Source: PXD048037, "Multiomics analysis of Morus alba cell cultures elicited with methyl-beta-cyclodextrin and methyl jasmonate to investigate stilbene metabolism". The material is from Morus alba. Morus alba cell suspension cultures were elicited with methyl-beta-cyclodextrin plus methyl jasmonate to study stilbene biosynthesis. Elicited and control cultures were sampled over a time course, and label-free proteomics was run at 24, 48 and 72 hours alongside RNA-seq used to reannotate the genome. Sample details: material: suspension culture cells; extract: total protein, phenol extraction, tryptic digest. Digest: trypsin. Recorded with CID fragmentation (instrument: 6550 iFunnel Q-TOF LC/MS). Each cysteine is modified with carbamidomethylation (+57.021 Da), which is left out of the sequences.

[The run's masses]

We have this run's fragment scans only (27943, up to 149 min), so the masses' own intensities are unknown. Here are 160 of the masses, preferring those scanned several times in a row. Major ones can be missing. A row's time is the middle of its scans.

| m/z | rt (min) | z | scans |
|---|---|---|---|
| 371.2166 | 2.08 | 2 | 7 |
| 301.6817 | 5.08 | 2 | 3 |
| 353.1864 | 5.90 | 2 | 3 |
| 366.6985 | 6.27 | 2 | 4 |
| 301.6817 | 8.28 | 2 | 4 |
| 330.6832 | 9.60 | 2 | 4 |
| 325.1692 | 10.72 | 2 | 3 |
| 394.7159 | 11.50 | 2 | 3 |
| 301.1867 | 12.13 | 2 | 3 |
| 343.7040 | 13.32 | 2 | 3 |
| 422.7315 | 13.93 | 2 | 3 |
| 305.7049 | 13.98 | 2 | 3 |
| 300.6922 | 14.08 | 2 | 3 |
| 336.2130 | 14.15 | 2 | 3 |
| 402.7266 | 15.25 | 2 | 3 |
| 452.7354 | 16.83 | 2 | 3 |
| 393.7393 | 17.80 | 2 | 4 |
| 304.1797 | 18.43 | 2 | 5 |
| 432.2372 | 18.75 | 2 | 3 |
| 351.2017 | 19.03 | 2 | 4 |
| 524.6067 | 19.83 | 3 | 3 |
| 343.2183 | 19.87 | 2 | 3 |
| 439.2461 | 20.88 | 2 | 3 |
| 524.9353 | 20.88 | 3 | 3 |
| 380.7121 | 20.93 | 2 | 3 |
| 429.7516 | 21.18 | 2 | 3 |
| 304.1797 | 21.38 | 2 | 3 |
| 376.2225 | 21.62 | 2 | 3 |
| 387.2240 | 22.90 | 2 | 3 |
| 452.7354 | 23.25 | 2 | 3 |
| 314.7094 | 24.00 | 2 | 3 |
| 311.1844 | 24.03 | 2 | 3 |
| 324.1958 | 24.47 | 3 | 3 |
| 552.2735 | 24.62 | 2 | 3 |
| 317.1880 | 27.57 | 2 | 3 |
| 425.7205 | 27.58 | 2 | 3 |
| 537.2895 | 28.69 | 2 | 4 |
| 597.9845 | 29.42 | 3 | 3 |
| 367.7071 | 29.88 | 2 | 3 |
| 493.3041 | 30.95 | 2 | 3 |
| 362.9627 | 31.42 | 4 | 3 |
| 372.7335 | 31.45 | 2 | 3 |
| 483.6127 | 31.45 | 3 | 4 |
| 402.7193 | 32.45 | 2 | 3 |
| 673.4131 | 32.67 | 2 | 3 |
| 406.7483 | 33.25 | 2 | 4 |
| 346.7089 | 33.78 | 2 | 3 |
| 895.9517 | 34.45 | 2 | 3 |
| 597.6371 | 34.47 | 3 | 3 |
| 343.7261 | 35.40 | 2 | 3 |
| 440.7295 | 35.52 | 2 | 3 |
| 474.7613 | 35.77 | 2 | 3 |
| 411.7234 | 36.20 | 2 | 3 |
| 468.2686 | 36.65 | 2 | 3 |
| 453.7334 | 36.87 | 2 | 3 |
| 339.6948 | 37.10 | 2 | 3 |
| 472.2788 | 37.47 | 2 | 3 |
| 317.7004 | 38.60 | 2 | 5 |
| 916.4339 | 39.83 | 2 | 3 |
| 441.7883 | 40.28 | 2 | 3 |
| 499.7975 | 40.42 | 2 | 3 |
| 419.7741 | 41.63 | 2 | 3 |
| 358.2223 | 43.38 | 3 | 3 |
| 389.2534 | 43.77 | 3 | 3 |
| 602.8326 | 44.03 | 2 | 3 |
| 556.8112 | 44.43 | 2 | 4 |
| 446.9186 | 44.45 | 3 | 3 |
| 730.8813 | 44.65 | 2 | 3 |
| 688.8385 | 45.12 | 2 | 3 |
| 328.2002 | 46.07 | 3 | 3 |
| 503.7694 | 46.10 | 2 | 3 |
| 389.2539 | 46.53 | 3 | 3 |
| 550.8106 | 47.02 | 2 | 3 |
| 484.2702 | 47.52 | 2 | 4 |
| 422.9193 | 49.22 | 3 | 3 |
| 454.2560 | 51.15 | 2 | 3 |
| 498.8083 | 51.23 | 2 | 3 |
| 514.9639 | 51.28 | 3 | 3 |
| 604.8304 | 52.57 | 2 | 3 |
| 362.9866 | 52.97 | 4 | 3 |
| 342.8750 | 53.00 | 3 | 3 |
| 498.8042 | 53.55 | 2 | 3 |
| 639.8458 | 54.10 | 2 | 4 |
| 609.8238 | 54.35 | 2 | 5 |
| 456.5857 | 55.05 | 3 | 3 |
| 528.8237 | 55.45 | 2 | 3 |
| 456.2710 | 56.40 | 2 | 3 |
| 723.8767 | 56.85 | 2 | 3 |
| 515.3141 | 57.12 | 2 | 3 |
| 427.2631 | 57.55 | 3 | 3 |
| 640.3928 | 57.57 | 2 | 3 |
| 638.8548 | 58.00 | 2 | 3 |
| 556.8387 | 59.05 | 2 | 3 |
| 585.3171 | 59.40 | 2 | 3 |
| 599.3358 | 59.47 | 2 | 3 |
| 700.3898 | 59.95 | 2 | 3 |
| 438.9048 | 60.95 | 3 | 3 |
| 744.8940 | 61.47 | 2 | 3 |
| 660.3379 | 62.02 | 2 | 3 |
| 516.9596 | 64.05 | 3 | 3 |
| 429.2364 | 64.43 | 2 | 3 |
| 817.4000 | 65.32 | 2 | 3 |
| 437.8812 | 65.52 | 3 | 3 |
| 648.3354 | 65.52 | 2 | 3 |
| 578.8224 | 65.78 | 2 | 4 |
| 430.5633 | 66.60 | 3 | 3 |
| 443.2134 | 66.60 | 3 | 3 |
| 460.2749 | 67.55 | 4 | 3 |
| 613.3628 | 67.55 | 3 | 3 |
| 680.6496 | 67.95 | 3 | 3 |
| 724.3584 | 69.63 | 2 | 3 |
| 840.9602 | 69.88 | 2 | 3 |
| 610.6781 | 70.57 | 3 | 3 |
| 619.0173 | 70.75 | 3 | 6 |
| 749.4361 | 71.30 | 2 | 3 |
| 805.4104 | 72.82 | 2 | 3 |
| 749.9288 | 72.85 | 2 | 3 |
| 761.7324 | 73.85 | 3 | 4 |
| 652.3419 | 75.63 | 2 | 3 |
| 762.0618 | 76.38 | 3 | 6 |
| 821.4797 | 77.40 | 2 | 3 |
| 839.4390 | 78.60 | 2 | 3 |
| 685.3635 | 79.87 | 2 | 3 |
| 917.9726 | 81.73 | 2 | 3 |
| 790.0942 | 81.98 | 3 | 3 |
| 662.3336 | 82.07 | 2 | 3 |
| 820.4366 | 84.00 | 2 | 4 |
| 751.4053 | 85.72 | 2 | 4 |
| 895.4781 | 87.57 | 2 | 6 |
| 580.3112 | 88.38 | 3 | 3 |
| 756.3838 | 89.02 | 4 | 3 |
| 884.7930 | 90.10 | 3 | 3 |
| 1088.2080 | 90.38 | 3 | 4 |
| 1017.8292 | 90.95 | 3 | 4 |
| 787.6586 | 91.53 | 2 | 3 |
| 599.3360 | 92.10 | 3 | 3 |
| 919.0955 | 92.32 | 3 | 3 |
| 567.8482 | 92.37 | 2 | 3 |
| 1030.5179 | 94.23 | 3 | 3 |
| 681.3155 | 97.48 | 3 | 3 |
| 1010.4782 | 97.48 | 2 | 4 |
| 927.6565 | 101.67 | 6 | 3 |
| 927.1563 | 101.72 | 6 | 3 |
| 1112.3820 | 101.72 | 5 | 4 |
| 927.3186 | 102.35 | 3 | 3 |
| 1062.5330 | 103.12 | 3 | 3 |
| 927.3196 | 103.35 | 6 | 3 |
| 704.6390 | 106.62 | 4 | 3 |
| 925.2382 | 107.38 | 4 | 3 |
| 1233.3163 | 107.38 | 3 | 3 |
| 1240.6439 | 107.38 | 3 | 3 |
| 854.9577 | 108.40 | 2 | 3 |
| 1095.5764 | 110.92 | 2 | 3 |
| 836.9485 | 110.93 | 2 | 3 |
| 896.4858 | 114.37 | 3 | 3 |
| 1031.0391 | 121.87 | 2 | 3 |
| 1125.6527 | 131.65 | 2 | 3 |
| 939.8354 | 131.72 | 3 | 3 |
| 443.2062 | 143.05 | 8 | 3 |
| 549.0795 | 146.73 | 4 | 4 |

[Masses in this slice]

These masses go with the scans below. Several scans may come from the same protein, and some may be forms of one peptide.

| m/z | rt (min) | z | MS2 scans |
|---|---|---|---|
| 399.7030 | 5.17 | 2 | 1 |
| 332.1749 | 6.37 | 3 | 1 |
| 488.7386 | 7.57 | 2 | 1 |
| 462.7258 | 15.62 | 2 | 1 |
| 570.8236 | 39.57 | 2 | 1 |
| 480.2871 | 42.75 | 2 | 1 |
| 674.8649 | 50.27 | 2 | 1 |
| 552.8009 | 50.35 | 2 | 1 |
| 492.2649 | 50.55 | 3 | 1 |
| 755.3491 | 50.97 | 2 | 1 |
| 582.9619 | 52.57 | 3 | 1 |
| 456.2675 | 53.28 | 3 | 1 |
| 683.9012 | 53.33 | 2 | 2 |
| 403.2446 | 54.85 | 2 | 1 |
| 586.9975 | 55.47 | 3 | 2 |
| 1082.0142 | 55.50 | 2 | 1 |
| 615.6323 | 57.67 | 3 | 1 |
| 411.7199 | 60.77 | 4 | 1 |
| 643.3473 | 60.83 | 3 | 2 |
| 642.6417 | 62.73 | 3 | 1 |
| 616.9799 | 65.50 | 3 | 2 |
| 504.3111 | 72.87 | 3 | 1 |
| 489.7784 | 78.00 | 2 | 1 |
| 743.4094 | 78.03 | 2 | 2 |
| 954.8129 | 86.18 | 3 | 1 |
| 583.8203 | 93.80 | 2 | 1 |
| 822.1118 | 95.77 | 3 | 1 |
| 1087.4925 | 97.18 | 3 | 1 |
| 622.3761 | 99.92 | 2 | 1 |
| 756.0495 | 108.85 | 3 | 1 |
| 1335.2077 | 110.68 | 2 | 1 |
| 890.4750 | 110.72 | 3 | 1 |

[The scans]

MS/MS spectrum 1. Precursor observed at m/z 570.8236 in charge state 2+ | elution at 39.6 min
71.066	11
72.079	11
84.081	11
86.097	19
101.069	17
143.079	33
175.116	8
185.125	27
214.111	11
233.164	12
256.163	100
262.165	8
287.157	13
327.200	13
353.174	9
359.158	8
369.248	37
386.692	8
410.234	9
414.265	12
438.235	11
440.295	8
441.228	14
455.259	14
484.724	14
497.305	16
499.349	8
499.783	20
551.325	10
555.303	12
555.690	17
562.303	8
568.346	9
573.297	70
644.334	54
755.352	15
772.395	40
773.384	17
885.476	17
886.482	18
Ranking:
  AAILQAPVSDR, confident
Source protein: Uncharacterized protein (L484_010030, W9SA57, Morus notabilis)
Peak annotations: 72.079 V immonium; 86.097 L/I immonium; 101.069 Q immonium; 143.079 b2; 175.116 y1; 256.163 b3; 287.157 y5²⁺; 369.248 b4; 497.305 b5; 499.783 y9²⁺; 551.325 b6-NH3; 562.303 precursor-NH3²⁺; 568.346 b6; 573.297 y5; 644.334 y6; 772.395 y7; 885.476 y8; 886.482 y8 M+1

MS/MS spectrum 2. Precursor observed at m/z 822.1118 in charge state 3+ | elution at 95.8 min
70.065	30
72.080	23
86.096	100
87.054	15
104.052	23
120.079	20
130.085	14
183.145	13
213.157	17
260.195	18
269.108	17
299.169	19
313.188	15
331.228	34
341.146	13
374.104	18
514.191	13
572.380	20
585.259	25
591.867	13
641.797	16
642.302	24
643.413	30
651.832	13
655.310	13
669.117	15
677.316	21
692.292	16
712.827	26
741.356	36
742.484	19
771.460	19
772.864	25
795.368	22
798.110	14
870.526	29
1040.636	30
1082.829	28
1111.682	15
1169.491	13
Ranking:
  MHGLEIGGEMNLAAGIQVAQLALK, confident
Source protein: 26S proteasome non-ATPase regulatory subunit 4 homolog (L484_026664, W9T0R3, Morus notabilis)
Peak annotations: 72.080 V immonium; 86.096 L/I immonium; 87.054 N immonium; 104.052 M immonium; 130.085 y1-NH3; 260.195 y2; 269.108 b2; 299.169 internal NLA; 313.188 internal AQL; 331.228 y3; 572.380 y5; 585.259 b11²⁺; 591.867 y12²⁺; 641.797 b12²⁺; 642.302 b12²⁺ M+1; 643.413 y6; 677.316 b13²⁺; 712.827 b14²⁺; 741.356 b15²⁺; 742.484 y7; 795.368 b8; 870.526 y8; 1040.636 y10; 1111.682 y11; 1169.491 b11

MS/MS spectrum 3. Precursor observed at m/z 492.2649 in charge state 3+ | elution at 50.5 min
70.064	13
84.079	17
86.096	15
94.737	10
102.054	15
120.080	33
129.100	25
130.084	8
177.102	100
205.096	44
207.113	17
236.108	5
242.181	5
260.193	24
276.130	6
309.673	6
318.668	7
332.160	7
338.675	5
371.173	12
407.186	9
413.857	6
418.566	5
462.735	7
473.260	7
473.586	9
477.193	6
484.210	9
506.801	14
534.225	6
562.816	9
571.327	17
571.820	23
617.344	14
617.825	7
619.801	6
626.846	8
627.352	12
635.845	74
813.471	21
Ranking:
  GFEEAKPVIEDLK, confident
Source protein: Dienelactone hydrolase domain-containing protein (L484_010045, W9SA73, Morus notabilis)
Peak annotations: 70.064 P immonium; 86.096 L/I immonium; 102.054 E immonium; 120.080 F immonium; 129.100 y1-H2O; 130.084 y1-NH3; 177.102 a2; 205.096 b2; 260.193 y2; 477.193 internal FEEA; 506.801 y9²⁺; 534.225 b5; 562.816 y10-NH3²⁺; 571.327 y10²⁺; 617.344 y5; 626.846 y11-H2O²⁺; 627.352 y11-H2O²⁺ M+1; 635.845 y11²⁺; 813.471 y7

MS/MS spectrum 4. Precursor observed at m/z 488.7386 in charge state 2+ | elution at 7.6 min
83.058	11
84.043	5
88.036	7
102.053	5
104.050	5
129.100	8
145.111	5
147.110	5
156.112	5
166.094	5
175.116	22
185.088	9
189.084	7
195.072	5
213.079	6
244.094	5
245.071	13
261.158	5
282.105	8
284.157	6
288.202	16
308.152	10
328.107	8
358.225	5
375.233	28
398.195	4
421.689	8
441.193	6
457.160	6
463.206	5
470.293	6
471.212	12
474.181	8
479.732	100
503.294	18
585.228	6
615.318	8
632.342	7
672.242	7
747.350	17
Ranking:
  QTDEQSLR, confident
Source protein: Glycine-rich RNA-binding protein 2 (L484_007114, W9RRE1, Morus notabilis)
Peak annotations: 84.043 E-H2O immonium; 102.053 E immonium; 175.116 y1; 288.202 y2; 308.152 y5-NH3²⁺; 328.107 b3-NH3; 375.233 y3; 457.160 b4-NH3; 474.181 b4; 479.732 precursor-H2O²⁺; 503.294 y4; 615.318 y5-NH3; 632.342 y5; 672.242 b6-NH3; 747.350 y6

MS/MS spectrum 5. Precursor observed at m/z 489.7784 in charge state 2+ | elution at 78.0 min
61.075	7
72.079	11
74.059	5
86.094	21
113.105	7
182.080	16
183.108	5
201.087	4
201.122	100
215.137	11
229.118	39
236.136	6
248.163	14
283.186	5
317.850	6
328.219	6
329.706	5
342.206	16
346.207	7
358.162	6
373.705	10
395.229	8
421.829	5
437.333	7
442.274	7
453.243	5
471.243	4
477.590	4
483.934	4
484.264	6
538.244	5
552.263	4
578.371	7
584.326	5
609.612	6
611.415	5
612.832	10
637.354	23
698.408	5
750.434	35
Ranking:
  DLLEIFTK, confident
Source protein: Dienelactone hydrolase domain-containing protein (L484_010045, W9SA73, Morus notabilis)
Peak annotations: 74.059 T immonium; 86.094 L/I immonium; 201.122 a2; 229.118 b2; 248.163 y2; 342.206 b3; 395.229 y3; 471.243 b4; 584.326 b5; 637.354 y5; 750.434 y6

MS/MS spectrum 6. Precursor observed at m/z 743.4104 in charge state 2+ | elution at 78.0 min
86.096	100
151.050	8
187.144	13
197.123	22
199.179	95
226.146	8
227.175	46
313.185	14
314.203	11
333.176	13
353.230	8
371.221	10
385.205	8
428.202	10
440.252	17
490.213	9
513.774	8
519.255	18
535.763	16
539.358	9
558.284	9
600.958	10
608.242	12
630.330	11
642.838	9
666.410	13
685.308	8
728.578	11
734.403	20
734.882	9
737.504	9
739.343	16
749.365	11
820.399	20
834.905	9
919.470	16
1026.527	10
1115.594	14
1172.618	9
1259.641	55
Ranking: no peptide assigned

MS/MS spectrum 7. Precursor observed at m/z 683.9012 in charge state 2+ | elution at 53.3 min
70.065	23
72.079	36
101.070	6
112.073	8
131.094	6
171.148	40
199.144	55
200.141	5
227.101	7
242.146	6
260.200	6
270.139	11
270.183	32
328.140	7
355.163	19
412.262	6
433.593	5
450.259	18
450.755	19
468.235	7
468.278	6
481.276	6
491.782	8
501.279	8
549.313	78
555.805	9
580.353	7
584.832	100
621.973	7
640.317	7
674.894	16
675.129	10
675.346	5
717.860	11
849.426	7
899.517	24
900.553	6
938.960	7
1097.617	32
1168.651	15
Ranking:
  VVAPTPEQITAIK, probable
Source protein: U2 small nuclear ribonucleoprotein A (L484_004697, W9S9M5, Morus notabilis)
Peak annotations: 70.065 P immonium; 72.079 V immonium; 101.070 Q immonium; 171.148 a2; 199.144 b2; 227.101 internal PE; 260.200 y2; 270.183 b3; 355.163 internal PEQ; 450.259 y8²⁺; 468.278 b5; 491.782 y9-H2O²⁺; 549.313 y10²⁺; 584.832 y11²⁺; 674.894 precursor-H2O²⁺; 899.517 y8; 1097.617 y10; 1168.651 y11

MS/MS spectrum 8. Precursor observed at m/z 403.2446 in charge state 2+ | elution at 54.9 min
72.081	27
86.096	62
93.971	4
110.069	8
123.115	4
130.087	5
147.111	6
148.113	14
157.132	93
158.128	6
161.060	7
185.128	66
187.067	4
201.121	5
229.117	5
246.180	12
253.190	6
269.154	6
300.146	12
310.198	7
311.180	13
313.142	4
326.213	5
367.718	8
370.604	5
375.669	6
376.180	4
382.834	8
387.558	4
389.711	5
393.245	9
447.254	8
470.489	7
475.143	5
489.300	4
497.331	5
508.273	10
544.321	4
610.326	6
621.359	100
Ranking:
  AIIDFVK, probable
Source protein: Uncharacterized protein (L484_010030, W9SA57, Morus notabilis)
Peak annotations: 72.081 V immonium; 86.096 L/I immonium; 130.087 y1-NH3; 147.111 y1; 157.132 a2; 185.128 b2; 201.121 internal ID-CO; 229.117 internal ID; 246.180 y2; 311.180 y5²⁺; 367.718 y6²⁺; 393.245 y3; 508.273 y4; 621.359 y5

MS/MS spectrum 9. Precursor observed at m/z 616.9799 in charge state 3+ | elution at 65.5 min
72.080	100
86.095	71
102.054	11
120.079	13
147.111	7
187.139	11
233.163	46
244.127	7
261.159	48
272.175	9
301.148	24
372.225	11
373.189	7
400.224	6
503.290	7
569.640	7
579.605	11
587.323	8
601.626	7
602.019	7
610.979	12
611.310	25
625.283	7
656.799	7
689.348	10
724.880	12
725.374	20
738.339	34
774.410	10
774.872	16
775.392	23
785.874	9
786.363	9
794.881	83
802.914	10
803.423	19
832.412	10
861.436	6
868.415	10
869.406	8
Ranking: unknown

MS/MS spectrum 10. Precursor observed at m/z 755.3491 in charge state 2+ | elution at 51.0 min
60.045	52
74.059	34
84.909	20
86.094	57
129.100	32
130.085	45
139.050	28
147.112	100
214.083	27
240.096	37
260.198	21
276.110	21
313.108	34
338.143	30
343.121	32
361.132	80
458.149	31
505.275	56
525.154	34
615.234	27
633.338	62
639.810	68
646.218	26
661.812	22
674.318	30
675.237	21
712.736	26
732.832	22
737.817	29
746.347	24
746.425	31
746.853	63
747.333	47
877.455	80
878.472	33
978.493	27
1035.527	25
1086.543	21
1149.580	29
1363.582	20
Ranking:
  SGSENGTMIQNMIK, probable
Source protein: UMP-CMP kinase (L484_023892, W9RFW9, Morus notabilis)
Peak annotations: 60.045 a1; 74.059 T immonium; 86.094 L/I immonium; 129.100 y1-H2O; 130.085 y1-NH3; 147.112 y1; 214.083 b3-H2O; 260.198 y2; 343.121 b4-H2O; 361.132 b4; 458.149 b5-NH3; 505.275 y4; 615.234 b7-H2O; 633.338 y5; 639.810 y11²⁺; 674.318 y12-H2O²⁺; 746.347 precursor-H2O²⁺; 746.425 y6; 746.853 precursor-NH3²⁺; 877.455 y7; 978.493 y8; 1035.527 y9; 1149.580 y10; 1363.582 b13

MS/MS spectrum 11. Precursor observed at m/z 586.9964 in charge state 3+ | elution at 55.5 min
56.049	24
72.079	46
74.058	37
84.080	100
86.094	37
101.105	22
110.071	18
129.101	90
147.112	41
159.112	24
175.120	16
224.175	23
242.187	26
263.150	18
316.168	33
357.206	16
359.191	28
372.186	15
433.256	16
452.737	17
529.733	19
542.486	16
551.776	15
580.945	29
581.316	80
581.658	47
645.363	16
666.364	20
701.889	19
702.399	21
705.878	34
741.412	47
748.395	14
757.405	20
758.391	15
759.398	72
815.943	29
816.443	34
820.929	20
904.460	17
Ranking:
  KIDAARPIGEVFESVK, probable
Source protein: UMP-CMP kinase (L484_023892, W9RFW9, Morus notabilis)
Peak annotations: 72.079 V immonium; 84.080 K-NH3 immonium; 86.094 L/I immonium; 129.101 y1-H2O; 147.112 y1; 224.175 b2-H2O; 242.187 b2; 581.316 precursor-NH3³⁺; 666.364 y12²⁺; 701.889 y13²⁺; 748.395 b14-H2O²⁺; 757.405 b14²⁺; 759.398 y14²⁺; 815.943 y15²⁺; 816.443 y15²⁺ M+1

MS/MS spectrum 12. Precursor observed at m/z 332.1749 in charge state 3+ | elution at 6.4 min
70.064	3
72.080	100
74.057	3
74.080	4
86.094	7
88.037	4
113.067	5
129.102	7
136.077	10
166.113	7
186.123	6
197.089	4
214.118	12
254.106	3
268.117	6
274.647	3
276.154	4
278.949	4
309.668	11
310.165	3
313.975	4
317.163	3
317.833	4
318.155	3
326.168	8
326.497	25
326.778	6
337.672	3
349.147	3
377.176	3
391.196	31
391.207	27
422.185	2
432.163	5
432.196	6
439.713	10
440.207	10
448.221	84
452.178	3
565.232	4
Ranking:
  VNYATDRR, likely
Source protein: Glycine-rich RNA-binding protein 2 (L484_007114, W9RRE1, Morus notabilis), if the peptide is right
Peak annotations: 72.080 V immonium; 136.077 Y immonium; 166.113 y2²⁺; 186.123 a2; 197.089 b2-NH3; 214.118 b2; 309.668 y5²⁺; 326.168 precursor-H2O³⁺; 326.497 precursor-NH3³⁺; 349.147 internal NYA; 377.176 b3; 391.196 y6²⁺; 439.713 y7-NH3²⁺; 448.221 b4

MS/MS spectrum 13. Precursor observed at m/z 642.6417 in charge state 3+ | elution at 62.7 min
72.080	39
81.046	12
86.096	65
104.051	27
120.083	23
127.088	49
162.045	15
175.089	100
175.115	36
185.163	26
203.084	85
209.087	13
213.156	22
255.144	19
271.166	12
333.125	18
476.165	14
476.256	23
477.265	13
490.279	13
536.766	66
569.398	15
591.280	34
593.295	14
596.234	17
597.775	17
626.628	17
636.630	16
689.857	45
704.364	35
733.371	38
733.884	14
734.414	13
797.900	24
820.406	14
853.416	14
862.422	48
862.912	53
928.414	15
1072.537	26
Ranking:
  AMEESGNDKFLIDGFPR, probable
Source protein: UMP-CMP kinase (L484_023892, W9RFW9, Morus notabilis)
Peak annotations: 86.096 L/I immonium; 104.051 M immonium; 120.083 F immonium; 175.089 a2; 175.115 y1; 203.084 b2; 255.144 y2-NH3; 476.256 y4; 591.280 y5; 636.630 precursor-H2O³⁺; 689.857 y12²⁺; 704.364 y6; 733.371 y13²⁺; 797.900 y14²⁺; 853.416 y15-H2O²⁺; 862.422 y15²⁺

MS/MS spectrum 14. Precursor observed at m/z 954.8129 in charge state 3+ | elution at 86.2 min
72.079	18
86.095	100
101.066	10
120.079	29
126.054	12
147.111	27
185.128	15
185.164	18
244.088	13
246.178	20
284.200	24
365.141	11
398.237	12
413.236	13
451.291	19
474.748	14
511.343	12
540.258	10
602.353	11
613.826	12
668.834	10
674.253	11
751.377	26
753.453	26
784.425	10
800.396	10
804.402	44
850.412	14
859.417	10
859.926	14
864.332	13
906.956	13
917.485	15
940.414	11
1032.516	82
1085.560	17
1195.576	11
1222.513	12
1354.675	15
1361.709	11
Ranking:
  IAVIENLGATEDQFDTIDLSDNEIVK, probable
Source protein: U2 small nuclear ribonucleoprotein A (L484_004697, W9S9M5, Morus notabilis)
Peak annotations: 72.079 V immonium; 86.095 L/I immonium; 120.079 F immonium; 147.111 y1; 185.128 b2; 246.178 y2; 284.200 b3; 413.236 internal AVIE; 602.353 y5; 753.453 b7; 804.402 y7; 917.485 y8; 1032.516 y9; 1354.675 b13

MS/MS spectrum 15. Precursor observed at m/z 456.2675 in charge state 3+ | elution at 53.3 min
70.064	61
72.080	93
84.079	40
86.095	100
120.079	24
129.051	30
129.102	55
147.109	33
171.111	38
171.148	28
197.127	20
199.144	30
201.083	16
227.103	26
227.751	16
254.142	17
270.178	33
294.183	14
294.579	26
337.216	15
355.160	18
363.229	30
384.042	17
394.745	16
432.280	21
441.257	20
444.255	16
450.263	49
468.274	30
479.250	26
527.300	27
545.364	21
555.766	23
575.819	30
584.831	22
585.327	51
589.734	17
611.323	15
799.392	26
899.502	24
The same neutral mass as scan 7, at another charge and at about the same time. Recurring here: scan 7's b2, b3, b5, y8²⁺ and y11²⁺.
Ranking:
  VVAPTPEQITAIK, confident
Source protein: U2 small nuclear ribonucleoprotein A (L484_004697, W9S9M5, Morus notabilis)
Peak annotations: 70.064 P immonium; 72.080 V immonium; 86.095 L/I immonium; 129.102 y1-H2O; 171.111 internal VA; 171.148 a2; 199.144 b2; 227.103 internal PE; 270.178 b3; 337.216 y6²⁺; 355.160 internal PEQ; 432.280 y4; 441.257 y8-H2O²⁺; 450.263 y8²⁺; 468.274 b5; 545.364 y5; 575.819 y11-H2O²⁺; 584.831 y11²⁺

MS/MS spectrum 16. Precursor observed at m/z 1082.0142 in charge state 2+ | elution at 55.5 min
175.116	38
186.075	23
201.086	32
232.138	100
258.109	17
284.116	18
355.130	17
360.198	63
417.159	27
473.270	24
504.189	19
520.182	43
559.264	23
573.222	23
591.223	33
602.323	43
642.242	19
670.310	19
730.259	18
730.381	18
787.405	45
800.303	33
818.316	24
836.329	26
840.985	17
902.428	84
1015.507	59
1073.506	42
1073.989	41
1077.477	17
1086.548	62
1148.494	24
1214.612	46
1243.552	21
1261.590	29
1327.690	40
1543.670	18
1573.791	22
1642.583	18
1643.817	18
Ranking:
  SSSEEASSAIQALDGQELQGR, confident
Source protein: Glycine-rich RNA-binding protein 2 (L484_007114, W9RRE1, Morus notabilis)
Peak annotations: 175.116 y1; 201.086 internal EA; 232.138 y2; 258.109 internal QE; 360.198 y3; 417.159 internal SEEA; 520.182 b5; 573.222 b6-H2O; 591.223 b6; 602.323 y5; 730.381 y6; 787.405 y7; 818.316 b9-H2O; 836.329 b9; 902.428 y8; 1015.507 y9; 1073.506 precursor-NH3²⁺; 1077.477 b11; 1086.548 y10; 1148.494 b12; 1214.612 y11; 1261.590 b13; 1327.690 y12; 1543.670 b16-H2O; 1643.817 y16

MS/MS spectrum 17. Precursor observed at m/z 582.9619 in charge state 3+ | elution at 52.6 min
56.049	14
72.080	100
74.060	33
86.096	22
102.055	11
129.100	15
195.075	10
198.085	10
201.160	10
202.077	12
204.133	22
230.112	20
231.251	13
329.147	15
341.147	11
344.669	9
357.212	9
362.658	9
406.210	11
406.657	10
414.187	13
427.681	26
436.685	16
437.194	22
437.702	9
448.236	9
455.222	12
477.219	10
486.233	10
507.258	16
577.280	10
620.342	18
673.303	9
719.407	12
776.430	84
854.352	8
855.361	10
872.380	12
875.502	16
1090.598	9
Ranking:
  TQSNPENTVGVLTMAGK, confident
Source protein: 26S proteasome non-ATPase regulatory subunit 4 homolog (L484_026664, W9T0R3, Morus notabilis)
Peak annotations: 72.080 V immonium; 74.060 y1²⁺; 86.096 L/I immonium; 102.055 E immonium; 129.100 y1-H2O; 204.133 y2; 230.112 b2; 357.212 internal TVGV; 406.210 y4; 507.258 y5; 577.280 precursor-NH3³⁺; 620.342 y6; 719.407 y7; 776.430 y8; 854.352 b8-H2O; 872.380 b8; 875.502 y9; 1090.598 y11

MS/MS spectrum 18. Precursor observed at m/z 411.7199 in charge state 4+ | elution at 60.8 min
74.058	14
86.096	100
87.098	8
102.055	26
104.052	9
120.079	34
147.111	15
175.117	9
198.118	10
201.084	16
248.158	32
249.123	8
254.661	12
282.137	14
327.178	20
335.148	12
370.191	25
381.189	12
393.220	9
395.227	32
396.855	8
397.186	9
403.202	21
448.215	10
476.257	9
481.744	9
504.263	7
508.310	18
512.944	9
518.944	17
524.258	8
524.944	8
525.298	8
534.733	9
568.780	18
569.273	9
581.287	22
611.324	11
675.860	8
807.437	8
Ranking:
  AEEAHKDLLEIFTK, confident
Source protein: Dienelactone hydrolase domain-containing protein (L484_010045, W9SA73, Morus notabilis)
Peak annotations: 86.096 L/I immonium; 87.098 L/I immonium M+1; 102.055 E immonium; 120.079 F immonium; 147.111 y1; 198.118 y3²⁺; 201.084 b2; 248.158 y2; 249.123 internal FT; 254.661 y4²⁺; 395.227 y3; 504.263 b9²⁺; 508.310 y4; 524.944 y13³⁺; 568.780 b10²⁺

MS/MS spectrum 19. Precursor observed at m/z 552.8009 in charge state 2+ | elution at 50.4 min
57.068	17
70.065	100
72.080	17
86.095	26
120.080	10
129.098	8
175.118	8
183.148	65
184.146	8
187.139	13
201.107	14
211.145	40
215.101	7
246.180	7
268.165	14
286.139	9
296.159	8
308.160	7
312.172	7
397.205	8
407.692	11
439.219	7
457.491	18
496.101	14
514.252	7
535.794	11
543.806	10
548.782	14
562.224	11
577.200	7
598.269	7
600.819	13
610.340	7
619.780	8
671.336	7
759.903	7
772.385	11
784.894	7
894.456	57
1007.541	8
Ranking:
  PIGEVFESVK, confident
Source protein: UMP-CMP kinase (L484_023892, W9RFW9, Morus notabilis)
Peak annotations: 70.065 P immonium; 72.080 V immonium; 86.095 L/I immonium; 120.080 F immonium; 183.148 a2; 211.145 b2; 246.180 y2; 268.165 b3; 286.139 internal GEV; 296.159 y5-H2O²⁺; 397.205 b4; 439.219 y8-NH3²⁺; 772.385 b7; 894.456 y8; 1007.541 y9

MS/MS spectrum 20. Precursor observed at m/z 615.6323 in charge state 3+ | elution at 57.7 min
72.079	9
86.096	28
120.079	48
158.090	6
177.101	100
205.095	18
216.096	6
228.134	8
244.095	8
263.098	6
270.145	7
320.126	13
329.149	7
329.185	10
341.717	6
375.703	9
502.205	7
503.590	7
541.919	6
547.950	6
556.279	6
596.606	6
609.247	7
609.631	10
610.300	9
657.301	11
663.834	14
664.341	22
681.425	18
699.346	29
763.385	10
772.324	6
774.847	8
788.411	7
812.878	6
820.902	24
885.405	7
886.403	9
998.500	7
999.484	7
Ranking:
  GFDQATNIILDESHER, confident
Source protein: U6 snRNA-associated Sm-like protein LSm8 (LSM8, W9QJF6, Morus notabilis)
Peak annotations: 86.096 L/I immonium; 120.079 F immonium; 158.090 y1-NH3; 177.101 a2; 205.095 b2; 216.096 internal TN; 228.134 internal NI; 244.095 internal DQ; 320.126 b3; 329.149 y5²⁺; 329.185 internal TNI; 609.631 precursor-H2O³⁺; 657.301 y5; 663.834 y11²⁺; 664.341 y11²⁺ M+1; 699.346 y12²⁺; 763.385 y13²⁺; 772.324 y6; 820.902 y14²⁺; 885.405 y7; 998.500 y8

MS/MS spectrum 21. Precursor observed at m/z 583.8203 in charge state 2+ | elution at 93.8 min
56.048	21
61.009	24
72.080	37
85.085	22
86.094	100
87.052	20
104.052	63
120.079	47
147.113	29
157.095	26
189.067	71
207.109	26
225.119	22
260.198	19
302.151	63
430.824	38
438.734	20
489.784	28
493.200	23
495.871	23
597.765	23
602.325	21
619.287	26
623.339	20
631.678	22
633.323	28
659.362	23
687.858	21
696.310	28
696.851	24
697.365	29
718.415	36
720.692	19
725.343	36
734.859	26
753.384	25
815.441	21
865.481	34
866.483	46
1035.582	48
Ranking:
  MGLFDMVLIK, confident
Source protein: nicotinate-nucleotide diphosphorylase (carboxylating) (L484_009961, W9SGV4, Morus notabilis)
Peak annotations: 72.080 V immonium; 86.094 L/I immonium; 104.052 M immonium; 120.079 F immonium; 147.113 y1; 189.067 b2; 260.198 y2; 302.151 b3; 489.784 y8²⁺; 718.415 y6; 865.481 y7; 1035.582 y9

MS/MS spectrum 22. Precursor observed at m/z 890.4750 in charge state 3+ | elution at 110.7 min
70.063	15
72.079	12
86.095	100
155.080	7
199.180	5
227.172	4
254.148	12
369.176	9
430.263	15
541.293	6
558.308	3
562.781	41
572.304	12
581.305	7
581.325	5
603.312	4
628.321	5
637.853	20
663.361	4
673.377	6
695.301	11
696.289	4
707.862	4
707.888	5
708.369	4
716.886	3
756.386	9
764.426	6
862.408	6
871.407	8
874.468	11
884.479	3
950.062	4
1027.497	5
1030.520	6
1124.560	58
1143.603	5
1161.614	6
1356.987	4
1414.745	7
Ranking:
  LLADQSFVSSILASLPGVDPNDPSVK, probable
Source protein: 26S proteasome non-ATPase regulatory subunit 4 homolog (L484_026664, W9T0R3, Morus notabilis)
Peak annotations: 70.063 P immonium; 72.079 V immonium; 86.095 L/I immonium; 155.080 internal PG; 199.180 a2; 227.172 b2; 254.148 internal PGV; 369.176 internal PGVD; 430.263 y4; 541.293 b5; 562.781 y11²⁺; 628.321 b6; 756.386 y7; 871.407 y8; 874.468 b8; 884.479 precursor-H2O³⁺; 1027.497 y10; 1030.520 b10-H2O; 1124.560 y11; 1143.603 b11-H2O; 1161.614 b11; 1414.745 b14-H2O

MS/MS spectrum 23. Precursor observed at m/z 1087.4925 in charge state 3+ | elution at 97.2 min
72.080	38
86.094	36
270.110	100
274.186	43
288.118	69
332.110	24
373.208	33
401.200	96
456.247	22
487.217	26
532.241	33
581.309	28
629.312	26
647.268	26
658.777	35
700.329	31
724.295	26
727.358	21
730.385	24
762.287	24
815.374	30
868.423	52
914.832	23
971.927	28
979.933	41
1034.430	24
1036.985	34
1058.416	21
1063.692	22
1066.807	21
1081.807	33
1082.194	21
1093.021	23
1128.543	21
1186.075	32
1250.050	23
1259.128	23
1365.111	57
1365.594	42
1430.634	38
Ranking:
  ATDLMDDENALLQQALAMSMDDPASSHDVR, probable
Source protein: 26S proteasome non-ATPase regulatory subunit 4 homolog (L484_026664, W9T0R3, Morus notabilis)
Peak annotations: 72.080 V immonium; 86.094 L/I immonium; 270.110 b3-H2O; 274.186 y2; 288.118 b3; 373.208 a4; 401.200 b4; 532.241 b5; 647.268 b6; 658.777 y12²⁺; 700.329 y6; 724.295 y13²⁺; 762.287 b7; 868.423 y8; 979.933 y18²⁺; 1058.416 b10-H2O; 1081.807 precursor-NH3³⁺; 1093.021 y20²⁺; 1128.543 y21²⁺; 1365.111 y25²⁺; 1430.634 b13

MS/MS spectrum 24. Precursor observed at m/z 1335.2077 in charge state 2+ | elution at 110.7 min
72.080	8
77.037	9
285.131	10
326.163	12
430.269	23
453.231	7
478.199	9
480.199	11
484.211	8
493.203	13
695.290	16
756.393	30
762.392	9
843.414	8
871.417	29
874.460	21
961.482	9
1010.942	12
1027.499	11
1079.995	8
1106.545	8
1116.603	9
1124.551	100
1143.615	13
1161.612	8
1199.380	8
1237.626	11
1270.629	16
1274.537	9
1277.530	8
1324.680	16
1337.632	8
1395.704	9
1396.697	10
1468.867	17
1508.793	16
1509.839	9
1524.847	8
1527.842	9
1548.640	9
The same neutral mass as scan 22, at another charge and at about the same time. Recurring here: scan 22's b8, b11, y4, y7, y8, y10 and y11.
Ranking:
  LLADQSFVSSILASLPGVDPNDPSVK, probable
Source protein: 26S proteasome non-ATPase regulatory subunit 4 homolog (L484_026664, W9T0R3, Morus notabilis)
Peak annotations: 72.080 V immonium; 430.269 y4; 756.393 y7; 871.417 y8; 874.460 b8; 961.482 b9; 1027.499 y10; 1106.545 y11-H2O; 1124.551 y11; 1143.615 b11-H2O; 1161.612 b11; 1237.626 y12; 1324.680 y13; 1395.704 y14; 1396.697 y14 M+1; 1508.793 y15; 1527.842 b15-H2O

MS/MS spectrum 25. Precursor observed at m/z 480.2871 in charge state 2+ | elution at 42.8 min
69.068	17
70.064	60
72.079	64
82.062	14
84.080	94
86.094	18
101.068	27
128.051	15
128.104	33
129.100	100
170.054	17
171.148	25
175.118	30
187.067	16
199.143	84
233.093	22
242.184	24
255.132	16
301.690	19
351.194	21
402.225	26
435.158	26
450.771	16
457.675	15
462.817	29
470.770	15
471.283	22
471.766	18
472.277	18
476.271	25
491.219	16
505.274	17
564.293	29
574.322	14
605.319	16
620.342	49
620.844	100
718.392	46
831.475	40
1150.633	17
Ranking:
  KLLEMIGR, confident
Source protein: 26S proteasome non-ATPase regulatory subunit 4 homolog (L484_026664, W9T0R3, Morus notabilis)
Peak annotations: 84.080 K-NH3 immonium; 86.094 L/I immonium; 175.118 y1; 242.184 b2; 471.283 precursor-H2O²⁺; 476.271 y4; 605.319 y5; 718.392 y6; 831.475 y7

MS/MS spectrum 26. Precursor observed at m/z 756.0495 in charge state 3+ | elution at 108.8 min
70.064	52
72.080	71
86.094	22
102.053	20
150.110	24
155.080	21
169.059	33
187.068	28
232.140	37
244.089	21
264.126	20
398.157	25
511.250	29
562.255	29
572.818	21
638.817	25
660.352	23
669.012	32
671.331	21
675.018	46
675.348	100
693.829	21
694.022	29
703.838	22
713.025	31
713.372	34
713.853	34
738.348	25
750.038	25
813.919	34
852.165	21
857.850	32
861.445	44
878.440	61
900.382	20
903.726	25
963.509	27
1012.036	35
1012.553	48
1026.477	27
Ranking:
  [Acetyl]-SGGPGLESLVDHTISVITNDGR, probable
Source protein: U6 snRNA-associated Sm-like protein LSm8 (LSM8, W9QJF6, Morus notabilis)
Peak annotations: 70.064 P immonium; 72.080 V immonium; 86.094 L/I immonium; 155.080 internal GP; 169.059 b2-H2O; 187.068 b2; 232.140 y2; 244.089 b3; 511.250 b6; 562.255 y5; 675.018 y19³⁺; 675.348 y6; 694.022 y20³⁺; 750.038 precursor-H2O³⁺; 813.919 y15²⁺; 861.445 y8; 878.440 y16²⁺; 963.509 y18²⁺; 1012.036 y19²⁺

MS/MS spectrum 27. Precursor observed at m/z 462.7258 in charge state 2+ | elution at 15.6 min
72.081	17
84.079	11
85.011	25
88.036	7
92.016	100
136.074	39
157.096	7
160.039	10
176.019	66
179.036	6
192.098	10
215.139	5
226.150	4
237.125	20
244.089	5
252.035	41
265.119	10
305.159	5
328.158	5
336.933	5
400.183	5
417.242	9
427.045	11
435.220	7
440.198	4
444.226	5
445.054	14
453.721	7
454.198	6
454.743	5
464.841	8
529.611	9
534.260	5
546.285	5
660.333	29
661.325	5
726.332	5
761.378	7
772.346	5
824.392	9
Ranking:
  YTNELER, probable
Source protein: Transcription factor VIP1 (L484_017885, W9S077, Morus notabilis)
Peak annotations: 136.074 Y immonium; 237.125 a2; 265.119 b2; 417.242 y3; 453.721 precursor-H2O²⁺; 546.285 y4; 660.333 y5; 761.378 y6

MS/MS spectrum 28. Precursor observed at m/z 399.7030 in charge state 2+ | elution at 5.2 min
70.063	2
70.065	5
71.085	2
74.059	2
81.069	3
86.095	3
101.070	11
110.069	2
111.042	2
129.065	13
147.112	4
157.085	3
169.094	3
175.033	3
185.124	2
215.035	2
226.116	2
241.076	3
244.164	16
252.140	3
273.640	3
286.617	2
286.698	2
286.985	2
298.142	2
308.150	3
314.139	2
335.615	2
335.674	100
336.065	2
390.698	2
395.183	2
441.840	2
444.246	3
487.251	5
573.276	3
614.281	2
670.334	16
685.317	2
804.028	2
Ranking:
  QPEEAPK, confident
Source protein: Alpha-mannosidase (L484_026663, W9SCX2, Morus notabilis)
Peak annotations: 70.065 P immonium; 101.070 a1; 147.112 y1; 226.116 b2; 244.164 y2; 335.674 y6²⁺; 390.698 precursor-H2O²⁺; 444.246 y4; 573.276 y5; 670.334 y6

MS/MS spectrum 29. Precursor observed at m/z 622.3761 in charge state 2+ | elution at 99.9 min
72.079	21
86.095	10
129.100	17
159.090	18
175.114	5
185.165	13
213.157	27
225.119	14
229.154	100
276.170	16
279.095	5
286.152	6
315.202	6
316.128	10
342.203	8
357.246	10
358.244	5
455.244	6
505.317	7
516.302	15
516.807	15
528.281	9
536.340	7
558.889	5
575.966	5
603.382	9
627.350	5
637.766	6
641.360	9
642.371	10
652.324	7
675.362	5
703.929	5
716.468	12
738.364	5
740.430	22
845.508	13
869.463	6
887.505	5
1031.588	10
Ranking:
  LVWELVFKPL, confident
Source protein: glutathione transferase (L484_009076, W9QLQ7, Morus notabilis)
Peak annotations: 72.079 V immonium; 86.095 L/I immonium; 159.090 W immonium; 185.165 a2; 213.157 b2; 229.154 y2; 276.170 internal FK; 286.152 internal VW; 316.128 internal WE; 342.203 internal ELV; 357.246 y3; 516.302 y8²⁺; 516.807 y8²⁺ M+1; 528.281 b4; 603.382 y5; 641.360 b5; 716.468 y6; 740.430 b6; 845.508 y7; 887.505 b7; 1031.588 y8

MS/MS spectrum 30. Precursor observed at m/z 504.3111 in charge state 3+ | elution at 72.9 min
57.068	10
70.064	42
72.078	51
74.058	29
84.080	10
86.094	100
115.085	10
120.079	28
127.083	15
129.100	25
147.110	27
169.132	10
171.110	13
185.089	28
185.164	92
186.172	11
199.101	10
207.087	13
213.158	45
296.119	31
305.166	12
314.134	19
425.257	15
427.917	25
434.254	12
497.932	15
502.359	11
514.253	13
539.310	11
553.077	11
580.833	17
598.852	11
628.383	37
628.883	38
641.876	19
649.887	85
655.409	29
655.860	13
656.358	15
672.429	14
Ranking: no reliable match

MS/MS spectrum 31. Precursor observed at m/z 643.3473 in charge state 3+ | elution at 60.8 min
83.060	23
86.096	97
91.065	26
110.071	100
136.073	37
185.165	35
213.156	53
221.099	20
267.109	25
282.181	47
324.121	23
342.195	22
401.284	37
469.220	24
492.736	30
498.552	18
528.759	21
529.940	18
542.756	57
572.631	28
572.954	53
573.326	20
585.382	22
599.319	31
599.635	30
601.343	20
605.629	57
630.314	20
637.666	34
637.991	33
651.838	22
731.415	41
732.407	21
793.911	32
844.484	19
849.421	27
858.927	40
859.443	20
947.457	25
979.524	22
Ranking:
  IVEHFGYTHLSAGDLLR, probable
Source protein: UMP-CMP kinase (L484_023892, W9RFW9, Morus notabilis)
Peak annotations: 86.096 L/I immonium; 110.071 H immonium; 136.073 Y immonium; 185.165 a2; 213.156 b2; 267.109 internal EH; 342.195 b3; 401.284 y3; 542.756 b9²⁺; 573.326 y5; 637.666 precursor-NH3³⁺; 651.838 y12²⁺; 731.415 y7; 793.911 y14²⁺; 844.484 y8; 849.421 y15-H2O²⁺; 947.457 b8

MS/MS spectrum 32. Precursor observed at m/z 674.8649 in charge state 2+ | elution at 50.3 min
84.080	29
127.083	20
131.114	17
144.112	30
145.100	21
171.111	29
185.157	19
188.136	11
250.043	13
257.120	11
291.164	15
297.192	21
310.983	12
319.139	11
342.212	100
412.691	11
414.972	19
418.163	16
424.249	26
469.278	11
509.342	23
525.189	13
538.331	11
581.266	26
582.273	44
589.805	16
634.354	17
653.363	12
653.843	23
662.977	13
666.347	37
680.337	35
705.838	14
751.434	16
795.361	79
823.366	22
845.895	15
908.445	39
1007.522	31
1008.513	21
Ranking:
  LGK[Carbamyl]VLDVYENR, probable
Source protein: glutathione transferase (L484_009076, W9QLQ7, Morus notabilis)
Peak annotations: 171.111 b2; 342.212 b3; 424.249 b4-NH3; 581.266 y4; 589.805 y9²⁺; 666.347 precursor-NH3²⁺; 680.337 y5; 751.434 b7-NH3; 795.361 y6; 908.445 y7; 1007.522 y8

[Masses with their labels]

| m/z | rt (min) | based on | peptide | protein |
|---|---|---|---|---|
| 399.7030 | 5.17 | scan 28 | QPEEAPK | Alpha-mannosidase (W9SCX2) |
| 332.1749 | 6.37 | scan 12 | VNYATDRR (uncertain) | Glycine-rich RNA-binding protein 2 (W9RRE1), if the peptide is right |
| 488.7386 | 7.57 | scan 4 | QTDEQSLR | Glycine-rich RNA-binding protein 2 (W9RRE1) |
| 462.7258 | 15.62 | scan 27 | YTNELER | Transcription factor VIP1 (W9S077) |
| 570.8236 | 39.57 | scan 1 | AAILQAPVSDR | Uncharacterized protein (W9SA57) |
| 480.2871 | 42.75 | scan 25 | KLLEMIGR | 26S proteasome non-ATPase regulatory subunit 4 homolog (W9T0R3) |
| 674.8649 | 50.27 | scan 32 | LGK[Carbamyl]VLDVYENR | glutathione transferase (W9QLQ7) |
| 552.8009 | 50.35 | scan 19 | PIGEVFESVK | UMP-CMP kinase (W9RFW9) |
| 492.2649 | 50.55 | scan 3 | GFEEAKPVIEDLK | Dienelactone hydrolase domain-containing protein (W9SA73) |
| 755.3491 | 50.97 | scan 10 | SGSENGTMIQNMIK | UMP-CMP kinase (W9RFW9) |
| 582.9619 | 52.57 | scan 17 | TQSNPENTVGVLTMAGK | 26S proteasome non-ATPase regulatory subunit 4 homolog (W9T0R3) |
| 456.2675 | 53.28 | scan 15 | VVAPTPEQITAIK | U2 small nuclear ribonucleoprotein A (W9S9M5) |
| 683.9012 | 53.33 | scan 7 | VVAPTPEQITAIK | U2 small nuclear ribonucleoprotein A (W9S9M5) |
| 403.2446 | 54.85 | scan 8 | AIIDFVK | Uncharacterized protein (W9SA57) |
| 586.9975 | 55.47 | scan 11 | KIDAARPIGEVFESVK | UMP-CMP kinase (W9RFW9) |
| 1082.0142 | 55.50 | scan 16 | SSSEEASSAIQALDGQELQGR | Glycine-rich RNA-binding protein 2 (W9RRE1) |
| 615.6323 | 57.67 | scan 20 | GFDQATNIILDESHER | LSM8 |
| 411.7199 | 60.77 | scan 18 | AEEAHKDLLEIFTK | Dienelactone hydrolase domain-containing protein (W9SA73) |
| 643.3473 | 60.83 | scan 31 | IVEHFGYTHLSAGDLLR | UMP-CMP kinase (W9RFW9) |
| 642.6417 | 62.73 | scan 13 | AMEESGNDKFLIDGFPR | UMP-CMP kinase (W9RFW9) |
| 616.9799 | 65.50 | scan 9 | unknown | - |
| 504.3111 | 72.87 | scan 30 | unknown | - |
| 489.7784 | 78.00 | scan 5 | DLLEIFTK | Dienelactone hydrolase domain-containing protein (W9SA73) |
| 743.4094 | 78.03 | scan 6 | unknown | - |
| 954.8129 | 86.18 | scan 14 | IAVIENLGATEDQFDTIDLSDNEIVK | U2 small nuclear ribonucleoprotein A (W9S9M5) |
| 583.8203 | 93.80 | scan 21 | MGLFDMVLIK | nicotinate-nucleotide diphosphorylase (carboxylating) (W9SGV4) |
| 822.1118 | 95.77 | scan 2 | MHGLEIGGEMNLAAGIQVAQLALK | 26S proteasome non-ATPase regulatory subunit 4 homolog (W9T0R3) |
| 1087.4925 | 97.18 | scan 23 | ATDLMDDENALLQQALAMSMDDPASSHDVR | 26S proteasome non-ATPase regulatory subunit 4 homolog (W9T0R3) |
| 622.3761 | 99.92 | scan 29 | LVWELVFKPL | glutathione transferase (W9QLQ7) |
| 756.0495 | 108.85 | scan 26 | [Acetyl]-SGGPGLESLVDHTISVITNDGR | LSM8 |
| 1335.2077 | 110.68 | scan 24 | LLADQSFVSSILASLPGVDPNDPSVK | 26S proteasome non-ATPase regulatory subunit 4 homolog (W9T0R3) |
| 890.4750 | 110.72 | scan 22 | LLADQSFVSSILASLPGVDPNDPSVK | 26S proteasome non-ATPase regulatory subunit 4 homolog (W9T0R3) |

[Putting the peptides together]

- Scans 1 and 8: 2 peptides of Uncharacterized protein (L484_010030, W9SA57, Morus notabilis). These scans cover residues 189-199 and 330-336 of its 348 residues.
- Scans 2, 17, 22, 23, 24 and 25: 5 peptides of 26S proteasome non-ATPase regulatory subunit 4 homolog (L484_026664, W9T0R3, Morus notabilis). These scans cover residues 41-57, 76-99, 123-130, 286-315 and 353-378 of its 405 residues.
- Scans 3, 5 and 18: 3 peptides of Dienelactone hydrolase domain-containing protein (L484_010045, W9SA73, Morus notabilis). These scans cover residues 101-113 and 223-236 of its 239 residues.
- Scans 4 and 16: 2 peptides of Glycine-rich RNA-binding protein 2 (L484_007114, W9RRE1, Morus notabilis). These scans cover residues 53-60 and 92-112 of its 277 residues. Scan 12 may belong here too.
- Scans 7, 14 and 15: 2 peptides of U2 small nuclear ribonucleoprotein A (L484_004697, W9S9M5, Morus notabilis). These scans cover residues 31-56 and 202-214 of its 315 residues.
- Scans 10, 11, 13, 19 and 31: 5 peptides of UMP-CMP kinase (L484_023892, W9RFW9, Morus notabilis). These scans cover residues 41-57, 62-75, 92-108 and 182-197 of its 234 residues.
- Scans 20 and 26: 2 peptides of U6 snRNA-associated Sm-like protein LSm8 (LSM8, W9QJF6, Morus notabilis). These scans cover residues 2-23 and 31-46 of its 98 residues.
- Scans 29 and 32: 2 peptides of glutathione transferase (L484_009076, W9QLQ7, Morus notabilis). These scans cover residues 159-168 and 185-195 of its 257 residues.